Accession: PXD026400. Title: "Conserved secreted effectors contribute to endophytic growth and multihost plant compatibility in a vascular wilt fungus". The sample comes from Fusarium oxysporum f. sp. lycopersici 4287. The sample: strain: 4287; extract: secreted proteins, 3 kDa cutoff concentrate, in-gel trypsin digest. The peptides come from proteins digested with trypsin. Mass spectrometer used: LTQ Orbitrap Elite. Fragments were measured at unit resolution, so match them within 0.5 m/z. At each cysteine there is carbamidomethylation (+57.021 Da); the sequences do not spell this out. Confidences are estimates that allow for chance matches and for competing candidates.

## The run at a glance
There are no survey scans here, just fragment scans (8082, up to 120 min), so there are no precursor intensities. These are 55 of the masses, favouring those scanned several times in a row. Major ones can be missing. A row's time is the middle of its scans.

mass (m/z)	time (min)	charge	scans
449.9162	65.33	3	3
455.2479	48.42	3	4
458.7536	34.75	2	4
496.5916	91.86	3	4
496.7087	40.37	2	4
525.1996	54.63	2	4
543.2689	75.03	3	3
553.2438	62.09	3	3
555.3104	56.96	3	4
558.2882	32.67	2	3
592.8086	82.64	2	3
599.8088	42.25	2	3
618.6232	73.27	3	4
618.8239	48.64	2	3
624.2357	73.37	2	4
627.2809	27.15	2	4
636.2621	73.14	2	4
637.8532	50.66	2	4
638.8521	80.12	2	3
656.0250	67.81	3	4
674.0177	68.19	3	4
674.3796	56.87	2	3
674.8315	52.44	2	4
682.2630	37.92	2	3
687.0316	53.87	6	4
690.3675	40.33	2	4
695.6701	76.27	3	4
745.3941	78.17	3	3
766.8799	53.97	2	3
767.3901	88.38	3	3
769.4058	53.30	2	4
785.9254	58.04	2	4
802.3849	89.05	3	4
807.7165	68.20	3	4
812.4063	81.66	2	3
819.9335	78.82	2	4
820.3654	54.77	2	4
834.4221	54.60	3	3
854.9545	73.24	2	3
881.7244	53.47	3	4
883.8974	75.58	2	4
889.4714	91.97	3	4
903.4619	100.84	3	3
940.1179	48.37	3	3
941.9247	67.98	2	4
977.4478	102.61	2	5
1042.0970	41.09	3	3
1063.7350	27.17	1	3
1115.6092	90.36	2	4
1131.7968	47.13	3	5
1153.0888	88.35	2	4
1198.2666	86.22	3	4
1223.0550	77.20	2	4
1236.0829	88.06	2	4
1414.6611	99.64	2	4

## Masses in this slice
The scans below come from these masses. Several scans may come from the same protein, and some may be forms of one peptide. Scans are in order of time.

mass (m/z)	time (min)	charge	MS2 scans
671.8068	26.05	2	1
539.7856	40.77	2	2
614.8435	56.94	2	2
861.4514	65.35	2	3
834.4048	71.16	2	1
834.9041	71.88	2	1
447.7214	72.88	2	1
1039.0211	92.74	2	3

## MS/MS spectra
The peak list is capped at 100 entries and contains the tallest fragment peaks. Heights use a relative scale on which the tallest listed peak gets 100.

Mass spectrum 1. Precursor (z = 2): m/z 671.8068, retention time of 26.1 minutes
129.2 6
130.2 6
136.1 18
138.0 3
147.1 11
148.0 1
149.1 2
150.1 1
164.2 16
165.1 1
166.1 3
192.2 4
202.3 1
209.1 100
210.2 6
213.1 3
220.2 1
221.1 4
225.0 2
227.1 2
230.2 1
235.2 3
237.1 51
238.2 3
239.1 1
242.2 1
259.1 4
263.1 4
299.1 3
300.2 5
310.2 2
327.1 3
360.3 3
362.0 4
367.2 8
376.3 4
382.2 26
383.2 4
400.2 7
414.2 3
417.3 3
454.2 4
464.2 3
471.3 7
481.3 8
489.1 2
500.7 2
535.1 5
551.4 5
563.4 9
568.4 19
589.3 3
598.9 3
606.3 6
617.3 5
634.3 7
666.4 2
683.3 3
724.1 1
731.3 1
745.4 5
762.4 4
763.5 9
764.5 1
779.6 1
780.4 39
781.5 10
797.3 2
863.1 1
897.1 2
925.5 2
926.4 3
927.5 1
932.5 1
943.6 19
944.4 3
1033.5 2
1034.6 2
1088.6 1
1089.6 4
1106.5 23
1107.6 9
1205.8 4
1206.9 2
Top hit: HVYYPDSNGYK, 99%
From: FAD-binding PCMH-type domain-containing protein (FOXG_08948, A0A0J9V8S8)
Fragment matches:
* 209.1 = a2
* 237.1 = b2
* 780.4 = y7
* 382.2 = b3-H2O
* 1106.5 = y9
* 943.6 = y8
* 568.4 = y5
* 136.1 = imm(Y)
* 147.1 = y1
* 781.5 = y7 iso1
* 1107.6 = y9 iso1
* 563.4 = b4
* 763.5 = y7-NH3
* 481.3 = y4
* 367.2 = y3
* 400.2 = b3
* 129.2 = y1-H2O
* 551.4 = y5-NH3
* 762.4 = y7-H2O
* 1205.8 = y10
* 383.2 = b3-H2O iso1
* 1089.6 = y9-NH3
* 683.3 = y6
* 464.2 = y4-NH3
* 926.4 = y8-NH3
* 1033.5 = b9
* 310.2 = y2
* 1206.9 = y10 iso1
* 1034.6 = b9 iso1
* 764.5 = y7-NH3 iso1
* 927.5 = y8-NH3 iso1

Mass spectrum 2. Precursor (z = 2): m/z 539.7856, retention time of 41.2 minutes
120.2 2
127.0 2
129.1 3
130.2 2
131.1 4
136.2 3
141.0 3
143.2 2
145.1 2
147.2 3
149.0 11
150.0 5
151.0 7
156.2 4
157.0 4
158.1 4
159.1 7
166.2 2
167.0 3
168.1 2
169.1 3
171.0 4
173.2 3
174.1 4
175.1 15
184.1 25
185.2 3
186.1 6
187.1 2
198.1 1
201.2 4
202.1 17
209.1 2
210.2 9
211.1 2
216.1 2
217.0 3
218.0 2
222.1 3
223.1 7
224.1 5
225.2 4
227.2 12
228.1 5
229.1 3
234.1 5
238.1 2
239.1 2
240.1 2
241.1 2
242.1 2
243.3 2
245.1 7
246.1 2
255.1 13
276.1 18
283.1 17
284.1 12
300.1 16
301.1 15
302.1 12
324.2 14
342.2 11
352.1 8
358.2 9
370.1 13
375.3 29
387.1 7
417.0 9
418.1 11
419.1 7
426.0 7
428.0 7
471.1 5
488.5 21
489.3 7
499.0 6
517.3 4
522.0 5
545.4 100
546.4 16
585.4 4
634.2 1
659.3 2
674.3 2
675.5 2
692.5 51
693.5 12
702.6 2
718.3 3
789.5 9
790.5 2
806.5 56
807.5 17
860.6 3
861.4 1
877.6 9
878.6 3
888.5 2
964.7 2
Top hit: GGSANFGIVTR, 99%
From: FAD-binding PCMH-type domain-containing protein (FOXG_08948, A0A0J9V8S8)
Fragment matches:
* 545.4 = y5
* 806.5 = y7
* 692.5 = y6
* 375.3 = y3
* 184.1 = b3-H2O
* 488.5 = y4
* 276.1 = y2
* 202.1 = b3
* 807.5 = y7 iso1
* 546.4 = y5 iso1
* 175.1 = y1
* 370.1 = b5-NH3
* 255.1 = b4-H2O
* 693.5 = y6 iso1
* 877.6 = y8
* 789.5 = y7-NH3
* 358.2 = y3-NH3
* 489.3 = y4 iso1
* 245.1 = a4
* 517.3 = b6-NH3
* 174.1 = a3
* 878.6 = y8 iso1
* 860.6 = y8-NH3
* 790.5 = y7-NH3 iso1
* 861.4 = y8-NH3 iso1

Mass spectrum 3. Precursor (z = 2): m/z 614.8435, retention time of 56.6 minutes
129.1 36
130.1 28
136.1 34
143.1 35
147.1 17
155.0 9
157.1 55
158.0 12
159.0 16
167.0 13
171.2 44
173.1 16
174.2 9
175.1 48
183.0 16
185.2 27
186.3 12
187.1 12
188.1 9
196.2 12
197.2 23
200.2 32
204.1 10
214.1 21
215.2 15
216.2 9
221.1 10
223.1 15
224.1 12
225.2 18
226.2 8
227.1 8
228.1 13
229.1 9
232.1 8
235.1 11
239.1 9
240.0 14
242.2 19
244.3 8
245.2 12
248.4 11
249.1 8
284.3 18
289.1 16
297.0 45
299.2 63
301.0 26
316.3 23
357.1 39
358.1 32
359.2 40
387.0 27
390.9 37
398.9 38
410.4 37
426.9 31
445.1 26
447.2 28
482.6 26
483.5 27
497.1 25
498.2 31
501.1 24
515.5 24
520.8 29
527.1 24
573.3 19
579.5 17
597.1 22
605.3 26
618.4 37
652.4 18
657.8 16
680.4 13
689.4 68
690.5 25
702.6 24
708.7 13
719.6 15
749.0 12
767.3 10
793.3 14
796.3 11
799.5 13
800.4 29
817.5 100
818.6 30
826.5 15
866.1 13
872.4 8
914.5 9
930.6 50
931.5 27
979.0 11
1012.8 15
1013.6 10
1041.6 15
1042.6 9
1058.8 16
Top hit: VAQIQAGSIWR, 99%
From: FAD-binding PCMH-type domain-containing protein (FOXG_08948, A0A0J9V8S8)
Fragment matches:
* 817.5 = y7
* 689.4 = y6
* 299.2 = b3
* 157.1 = y1-H2O
* 930.6 = y8
* 175.1 = y1
* 171.2 = b2
* 618.4 = y5
* 143.1 = a2
* 818.6 = y7 iso1
* 800.4 = y7-NH3
* 931.5 = y8 iso1
* 690.5 = y6 iso1
* 159.0 = imm(W)
* 1041.6 = y9-NH3
* 799.5 = y7-H2O
* 1042.6 = y9-NH3 iso1

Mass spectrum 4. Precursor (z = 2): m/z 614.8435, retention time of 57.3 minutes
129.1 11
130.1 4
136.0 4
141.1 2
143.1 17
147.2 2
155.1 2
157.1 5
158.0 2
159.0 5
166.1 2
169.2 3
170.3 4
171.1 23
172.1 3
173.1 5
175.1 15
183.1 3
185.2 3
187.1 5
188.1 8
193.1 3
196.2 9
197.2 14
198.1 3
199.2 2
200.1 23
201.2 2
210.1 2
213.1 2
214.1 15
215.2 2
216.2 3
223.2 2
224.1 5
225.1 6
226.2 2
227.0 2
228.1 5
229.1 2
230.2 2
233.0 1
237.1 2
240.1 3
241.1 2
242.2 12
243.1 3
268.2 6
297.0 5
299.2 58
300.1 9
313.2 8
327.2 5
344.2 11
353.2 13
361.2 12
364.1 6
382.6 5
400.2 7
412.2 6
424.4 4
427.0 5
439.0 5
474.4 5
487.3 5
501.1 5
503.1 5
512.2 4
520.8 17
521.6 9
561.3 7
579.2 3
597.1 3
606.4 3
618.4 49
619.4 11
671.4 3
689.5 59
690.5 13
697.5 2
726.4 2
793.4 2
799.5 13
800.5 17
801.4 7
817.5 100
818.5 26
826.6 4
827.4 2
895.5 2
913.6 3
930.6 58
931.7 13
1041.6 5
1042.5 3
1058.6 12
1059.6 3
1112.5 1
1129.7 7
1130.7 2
Same precursor as scan 3. Shared peaks include that scan's b2, b3, y1, y5, y6, y7 and y8.
Top hit: VAQIQAGSIWR, 99%
From: FAD-binding PCMH-type domain-containing protein (FOXG_08948, A0A0J9V8S8)
Fragment matches:
* 817.5 = y7
* 689.5 = y6
* 930.6 = y8
* 299.2 = b3
* 618.4 = y5
* 818.5 = y7 iso1
* 171.1 = b2
* 520.8 = y9-H2O 2+
* 143.1 = a2
* 800.5 = y7-NH3
* 175.1 = y1
* 690.5 = y6 iso1
* 799.5 = y7-H2O
* 931.7 = y8 iso1
* 361.2 = y2
* 1058.6 = y9
* 619.4 = y5 iso1
* 344.2 = y2-NH3
* 801.4 = y7-NH3 iso1
* 1129.7 = y10
* 561.3 = y4
* 412.2 = b4
* 1041.6 = y9-NH3
* 474.4 = y3
* 159.0 = imm(W)
* 1059.6 = y9 iso1
* 1042.5 = y9-NH3 iso1
* 671.4 = y6-H2O
* 913.6 = y8-NH3
* 1130.7 = y10 iso1

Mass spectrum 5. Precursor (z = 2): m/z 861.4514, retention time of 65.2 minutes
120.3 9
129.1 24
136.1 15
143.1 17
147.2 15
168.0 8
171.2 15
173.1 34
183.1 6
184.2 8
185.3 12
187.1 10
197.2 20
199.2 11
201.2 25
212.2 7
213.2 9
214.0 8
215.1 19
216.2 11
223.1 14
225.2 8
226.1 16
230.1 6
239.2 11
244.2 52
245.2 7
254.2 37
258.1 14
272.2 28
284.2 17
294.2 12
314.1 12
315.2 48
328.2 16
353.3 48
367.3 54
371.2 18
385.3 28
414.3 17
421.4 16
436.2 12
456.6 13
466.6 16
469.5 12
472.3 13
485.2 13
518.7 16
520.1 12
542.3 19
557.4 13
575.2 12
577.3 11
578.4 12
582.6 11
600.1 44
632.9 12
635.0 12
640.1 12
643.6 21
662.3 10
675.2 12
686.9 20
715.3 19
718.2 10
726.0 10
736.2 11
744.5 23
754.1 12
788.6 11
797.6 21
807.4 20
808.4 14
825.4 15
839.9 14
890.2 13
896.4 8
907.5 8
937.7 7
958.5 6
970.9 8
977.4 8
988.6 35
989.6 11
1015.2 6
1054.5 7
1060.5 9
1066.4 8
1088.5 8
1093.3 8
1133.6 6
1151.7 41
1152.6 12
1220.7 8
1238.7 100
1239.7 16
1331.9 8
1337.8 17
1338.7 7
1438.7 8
Top hit: IGITVSYEDTTGAVAPK, 99%
From: FAD-binding PCMH-type domain-containing protein (FOXG_08948, A0A0J9V8S8)
Fragment matches:
* 1238.7 = y12
* 367.3 = b4-H2O
* 244.2 = y2
* 315.2 = y3
* 1151.7 = y11
* 988.6 = y10
* 385.3 = b4
* 129.1 = y1-H2O
* 744.5 = y8
* 643.6 = y7
* 542.3 = y6
* 1337.8 = y13
* 143.1 = a2
* 284.2 = b3
* 414.3 = y4
* 226.1 = y2-H2O
* 1239.7 = y12 iso1
* 147.2 = y1
* 136.1 = imm(Y)
* 171.2 = b2
* 485.2 = y5
* 1152.6 = y11 iso1
* 989.6 = y10 iso1
* 1220.7 = y12-H2O
* 1438.7 = y14
* 1338.7 = y13 iso1
* 1133.6 = y11-H2O

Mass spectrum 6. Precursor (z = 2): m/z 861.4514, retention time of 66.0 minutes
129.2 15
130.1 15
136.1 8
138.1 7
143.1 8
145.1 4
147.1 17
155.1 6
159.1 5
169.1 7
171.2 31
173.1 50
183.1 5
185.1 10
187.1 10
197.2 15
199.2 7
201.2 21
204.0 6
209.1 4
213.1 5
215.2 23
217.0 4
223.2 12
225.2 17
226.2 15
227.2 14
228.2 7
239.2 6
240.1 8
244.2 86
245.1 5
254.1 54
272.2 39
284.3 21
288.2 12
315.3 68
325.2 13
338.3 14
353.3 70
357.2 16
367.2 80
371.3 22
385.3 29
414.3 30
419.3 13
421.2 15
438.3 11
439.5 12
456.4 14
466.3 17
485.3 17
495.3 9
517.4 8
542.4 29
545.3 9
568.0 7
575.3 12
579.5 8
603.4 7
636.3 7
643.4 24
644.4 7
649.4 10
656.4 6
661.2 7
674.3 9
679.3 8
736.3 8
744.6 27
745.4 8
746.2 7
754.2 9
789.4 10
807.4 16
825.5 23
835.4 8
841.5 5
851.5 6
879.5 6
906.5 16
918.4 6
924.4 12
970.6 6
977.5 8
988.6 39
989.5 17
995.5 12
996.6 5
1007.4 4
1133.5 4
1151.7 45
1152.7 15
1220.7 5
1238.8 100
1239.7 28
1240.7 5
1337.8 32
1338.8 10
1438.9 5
Same precursor as scan 5. The peaks in common include that scan's y6, y7, y8, y10, y11, y12, y13 and y14.
Top hit: IGITVSYEDTTGAVAPK, 99%
From: FAD-binding PCMH-type domain-containing protein (FOXG_08948, A0A0J9V8S8)
Fragment matches:
* 1238.8 = y12
* 244.2 = y2
* 367.2 = b4-H2O
* 315.3 = y3
* 1151.7 = y11
* 988.6 = y10
* 1337.8 = y13
* 171.2 = b2
* 414.3 = y4
* 385.3 = b4
* 542.4 = y6
* 1239.7 = y12 iso1
* 744.6 = y8
* 643.4 = y7
* 284.3 = b3
* 989.5 = y10 iso1
* 147.1 = y1
* 485.3 = y5
* 129.2 = y1-H2O
* 1152.7 = y11 iso1
* 456.4 = a5
* 1338.8 = y13 iso1
* 143.1 = a2
* 136.1 = imm(Y)
* 745.4 = y8 iso1
* 644.4 = y7 iso1
* 970.6 = y10-H2O
* 841.5 = y9-H2O
* 1438.9 = y14

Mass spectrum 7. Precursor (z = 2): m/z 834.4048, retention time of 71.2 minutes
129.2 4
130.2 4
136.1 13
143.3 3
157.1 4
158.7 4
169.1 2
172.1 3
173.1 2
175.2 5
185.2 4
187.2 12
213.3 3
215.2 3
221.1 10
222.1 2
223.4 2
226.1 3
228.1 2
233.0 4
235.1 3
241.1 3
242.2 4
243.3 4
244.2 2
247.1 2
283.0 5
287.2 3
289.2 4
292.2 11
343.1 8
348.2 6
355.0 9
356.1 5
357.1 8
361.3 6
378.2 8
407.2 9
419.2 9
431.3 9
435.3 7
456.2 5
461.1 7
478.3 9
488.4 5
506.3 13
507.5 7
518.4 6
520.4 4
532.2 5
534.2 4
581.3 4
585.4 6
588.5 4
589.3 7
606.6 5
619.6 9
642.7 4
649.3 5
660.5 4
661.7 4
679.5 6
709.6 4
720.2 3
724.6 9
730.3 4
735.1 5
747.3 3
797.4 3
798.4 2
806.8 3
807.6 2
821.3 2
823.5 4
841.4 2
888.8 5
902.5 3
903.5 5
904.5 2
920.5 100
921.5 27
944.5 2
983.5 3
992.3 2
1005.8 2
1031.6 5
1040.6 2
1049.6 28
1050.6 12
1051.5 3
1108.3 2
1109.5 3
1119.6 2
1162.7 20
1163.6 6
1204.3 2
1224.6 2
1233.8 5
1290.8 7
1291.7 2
Top hit: DVYGALEPYGATAAGGR, 99%
From: FAD-binding PCMH-type domain-containing protein (FOXG_08948, A0A0J9V8S8)
Fragment matches:
* 920.5 = y10
* 1049.6 = y11
* 921.5 = y10 iso1
* 1162.7 = y12
* 136.1 = imm(Y)
* 506.3 = b5
* 1050.6 = y11 iso1
* 187.2 = a2
* 619.6 = b6
* 407.2 = a4
* 431.3 = y5
* 478.3 = a5
* 378.2 = b3
* 435.3 = b4
* 585.4 = y7-H2O
* 1163.6 = y12 iso1
* 175.2 = y1
* 488.4 = b5-H2O
* 1031.6 = y11-H2O
* 903.5 = y10-NH3
* 823.5 = y9
* 289.2 = y3
* 902.5 = y10-H2O
* 904.5 = y10-NH3 iso1

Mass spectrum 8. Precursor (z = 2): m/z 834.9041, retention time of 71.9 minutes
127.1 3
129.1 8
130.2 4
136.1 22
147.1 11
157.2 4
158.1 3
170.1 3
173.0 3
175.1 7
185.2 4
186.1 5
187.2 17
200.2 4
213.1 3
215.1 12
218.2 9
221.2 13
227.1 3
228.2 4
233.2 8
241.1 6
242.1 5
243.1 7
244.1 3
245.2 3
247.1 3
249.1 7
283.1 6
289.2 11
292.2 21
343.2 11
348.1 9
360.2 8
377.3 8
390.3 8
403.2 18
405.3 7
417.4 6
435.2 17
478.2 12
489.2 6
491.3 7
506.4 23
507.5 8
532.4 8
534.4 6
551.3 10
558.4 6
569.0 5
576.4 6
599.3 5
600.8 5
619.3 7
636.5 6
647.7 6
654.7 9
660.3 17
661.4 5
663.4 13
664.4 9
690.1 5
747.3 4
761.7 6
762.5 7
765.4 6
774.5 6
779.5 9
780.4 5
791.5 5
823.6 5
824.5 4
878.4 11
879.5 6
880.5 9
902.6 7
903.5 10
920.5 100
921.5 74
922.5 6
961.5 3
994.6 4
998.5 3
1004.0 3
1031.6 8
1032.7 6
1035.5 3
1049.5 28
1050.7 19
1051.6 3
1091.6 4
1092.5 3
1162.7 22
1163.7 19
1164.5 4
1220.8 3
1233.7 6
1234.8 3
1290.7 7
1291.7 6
Top hit: DVYGALEPYGATAAGGR isolated at M+1, 99%
From: FAD-binding PCMH-type domain-containing protein (FOXG_08948, A0A0J9V8S8)
Fragment matches:
* 920.5 = y10
* 921.5 = y10 iso1
* 1049.5 = y11
* 506.4 = b5
* 136.1 = imm(Y)
* 1162.7 = y12
* 1163.7 = y12 iso1
* 1050.7 = y11 iso1
* 660.3 = y8
* 435.2 = b4
* 187.2 = a2
* 215.1 = b2
* 478.2 = a5
* 289.2 = y3
* 343.2 = y4-NH3
* 903.5 = y10-NH3
* 532.4 = y6
* 507.5 = b5 iso1
* 1031.6 = y11-H2O
* 175.1 = y1
* 619.3 = b6
* 1032.7 = y11-H2O iso1
* 1233.7 = y13
* 661.4 = y8 iso1
* 157.2 = y1-H2O
* 1234.8 = y13 iso1

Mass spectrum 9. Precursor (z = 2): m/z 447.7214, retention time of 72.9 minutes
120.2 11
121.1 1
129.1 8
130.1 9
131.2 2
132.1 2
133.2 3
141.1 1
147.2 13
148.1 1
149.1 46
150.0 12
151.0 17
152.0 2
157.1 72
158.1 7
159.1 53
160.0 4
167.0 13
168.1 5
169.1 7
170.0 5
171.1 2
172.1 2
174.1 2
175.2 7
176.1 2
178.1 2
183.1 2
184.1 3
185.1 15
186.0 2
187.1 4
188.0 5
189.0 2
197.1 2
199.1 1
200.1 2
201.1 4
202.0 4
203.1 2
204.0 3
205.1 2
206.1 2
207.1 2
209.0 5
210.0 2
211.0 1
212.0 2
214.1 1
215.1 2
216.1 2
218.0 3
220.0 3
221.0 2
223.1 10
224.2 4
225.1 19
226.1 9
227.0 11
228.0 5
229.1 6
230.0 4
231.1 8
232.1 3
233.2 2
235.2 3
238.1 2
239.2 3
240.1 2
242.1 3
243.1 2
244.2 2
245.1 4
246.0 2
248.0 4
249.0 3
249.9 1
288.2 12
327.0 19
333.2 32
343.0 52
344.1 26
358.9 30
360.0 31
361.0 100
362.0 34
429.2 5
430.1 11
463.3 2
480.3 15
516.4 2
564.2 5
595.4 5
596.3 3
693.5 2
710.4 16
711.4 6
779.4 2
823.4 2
Top hit: ALDDFWK, 95%
From: FAD-binding PCMH-type domain-containing protein (FOXG_08948, A0A0J9V8S8)
Fragment matches:
* 157.1 = a2
* 159.1 = imm(W)
* 333.2 = y2
* 710.4 = y5
* 185.1 = b2
* 480.3 = y3
* 167.0 = b2-H2O
* 147.2 = y1
* 120.2 = imm(F)
* 130.1 = y1-NH3
* 129.1 = y1-H2O
* 711.4 = y5 iso1
* 595.4 = y4
* 463.3 = y3-NH3

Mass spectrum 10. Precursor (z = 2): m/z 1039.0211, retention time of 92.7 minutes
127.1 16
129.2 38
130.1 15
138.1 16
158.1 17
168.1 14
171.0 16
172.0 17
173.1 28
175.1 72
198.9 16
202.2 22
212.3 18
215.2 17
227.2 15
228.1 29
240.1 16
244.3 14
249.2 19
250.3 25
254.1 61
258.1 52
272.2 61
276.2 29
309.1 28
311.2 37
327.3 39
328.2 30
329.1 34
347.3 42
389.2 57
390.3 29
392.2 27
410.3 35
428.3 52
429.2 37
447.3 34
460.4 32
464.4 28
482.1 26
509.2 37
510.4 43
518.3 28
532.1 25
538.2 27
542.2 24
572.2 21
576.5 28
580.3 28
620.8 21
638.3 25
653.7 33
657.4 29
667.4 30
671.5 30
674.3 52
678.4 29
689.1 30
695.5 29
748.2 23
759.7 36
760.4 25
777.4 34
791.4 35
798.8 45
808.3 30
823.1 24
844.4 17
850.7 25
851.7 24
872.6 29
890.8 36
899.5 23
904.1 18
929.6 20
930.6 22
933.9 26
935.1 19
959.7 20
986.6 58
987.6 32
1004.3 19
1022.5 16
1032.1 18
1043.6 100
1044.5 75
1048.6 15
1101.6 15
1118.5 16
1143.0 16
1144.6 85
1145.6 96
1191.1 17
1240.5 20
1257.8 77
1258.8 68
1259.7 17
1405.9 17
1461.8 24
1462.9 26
Top hit: TSTVGVAGFLTGGGNTFYTAR, 99%
From: FAD-binding PCMH-type domain-containing protein (FOXG_08948, A0A0J9V8S8)
Fragment matches:
* 1043.6 = y10
* 1144.6 = y11
* 1257.8 = y12
* 1044.5 = y10 iso1
* 175.1 = y1
* 1258.8 = y12 iso1
* 272.2 = b3-H2O
* 986.6 = y9
* 389.2 = b4
* 428.3 = b5-H2O
* 510.4 = y4
* 347.3 = y3
* 987.6 = y9 iso1
* 657.4 = y5
* 872.6 = y7
* 1462.9 = y14 iso1
* 1461.8 = y14
* 929.6 = y8
* 158.1 = y1-NH3

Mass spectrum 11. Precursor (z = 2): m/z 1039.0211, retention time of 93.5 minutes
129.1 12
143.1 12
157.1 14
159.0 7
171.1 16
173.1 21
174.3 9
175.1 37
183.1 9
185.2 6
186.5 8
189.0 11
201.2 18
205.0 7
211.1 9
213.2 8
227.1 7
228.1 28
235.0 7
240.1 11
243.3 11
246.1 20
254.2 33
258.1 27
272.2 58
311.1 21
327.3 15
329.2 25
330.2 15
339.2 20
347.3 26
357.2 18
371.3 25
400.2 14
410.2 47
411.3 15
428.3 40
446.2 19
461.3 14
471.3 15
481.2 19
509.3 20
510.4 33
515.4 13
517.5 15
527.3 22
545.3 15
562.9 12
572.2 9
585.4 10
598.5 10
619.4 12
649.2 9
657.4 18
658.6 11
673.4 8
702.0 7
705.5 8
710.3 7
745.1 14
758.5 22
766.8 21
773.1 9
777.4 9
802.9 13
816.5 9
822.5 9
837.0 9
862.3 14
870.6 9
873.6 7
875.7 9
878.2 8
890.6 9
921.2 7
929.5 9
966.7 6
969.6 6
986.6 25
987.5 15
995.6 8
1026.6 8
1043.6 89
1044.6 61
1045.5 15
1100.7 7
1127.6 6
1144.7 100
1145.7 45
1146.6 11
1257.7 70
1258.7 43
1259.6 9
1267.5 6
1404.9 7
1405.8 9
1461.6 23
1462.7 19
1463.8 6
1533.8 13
The same precursor as scan 10. Recurring here: scan 10's y3, y4, y5, y8, y9, y10, y11 and y12.
Top hit: TSTVGVAGFLTGGGNTFYTAR, 99%
From: FAD-binding PCMH-type domain-containing protein (FOXG_08948, A0A0J9V8S8)
Fragment matches:
* 1144.7 = y11
* 1043.6 = y10
* 1257.7 = y12
* 1044.6 = y10 iso1
* 272.2 = b3-H2O
* 1145.7 = y11 iso1
* 1258.7 = y12 iso1
* 428.3 = b5-H2O
* 175.1 = y1
* 510.4 = y4
* 347.3 = y3
* 371.3 = b4-H2O
* 986.6 = y9
* 758.5 = y6
* 527.3 = b6-H2O
* 446.2 = b5
* 657.4 = y5
* 171.1 = b2-H2O
* 517.5 = a6
* 545.3 = b6
* 987.5 = y9 iso1
* 189.0 = b2
* 598.5 = b7-H2O
* 816.5 = y16 2+
* 929.5 = y8
* 673.4 = b8
* 1026.6 = y10-NH3
* 1404.9 = y13
* 969.6 = y9-NH3
* 1127.6 = y11-NH3

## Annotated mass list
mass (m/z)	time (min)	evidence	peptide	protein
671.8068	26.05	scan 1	HVYYPDSNGYK	FAD-binding PCMH-type domain-containing protein (A0A0J9V8S8)
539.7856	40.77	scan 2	GGSANFGIVTR	FAD-binding PCMH-type domain-containing protein (A0A0J9V8S8)
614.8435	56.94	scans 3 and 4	VAQIQAGSIWR	FAD-binding PCMH-type domain-containing protein (A0A0J9V8S8)
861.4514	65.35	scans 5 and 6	IGITVSYEDTTGAVAPK	FAD-binding PCMH-type domain-containing protein (A0A0J9V8S8)
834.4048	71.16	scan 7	DVYGALEPYGATAAGGR	FAD-binding PCMH-type domain-containing protein (A0A0J9V8S8)
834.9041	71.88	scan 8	DVYGALEPYGATAAGGR isolated at M+1	FAD-binding PCMH-type domain-containing protein (A0A0J9V8S8)
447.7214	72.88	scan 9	ALDDFWK	FAD-binding PCMH-type domain-containing protein (A0A0J9V8S8)
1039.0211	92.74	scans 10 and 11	TSTVGVAGFLTGGGNTFYTAR	FAD-binding PCMH-type domain-containing protein (A0A0J9V8S8)

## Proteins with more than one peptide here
- Scans 1, 2, 3, 4, 5, 6, 7, 8, 9, 10 and 11: 7 peptides of FAD-binding PCMH-type domain-containing protein (FOXG_08948, A0A0J9V8S8). These scans cover residues 37-47, 126-174, 211-221 and 280-303 of its 495 residues.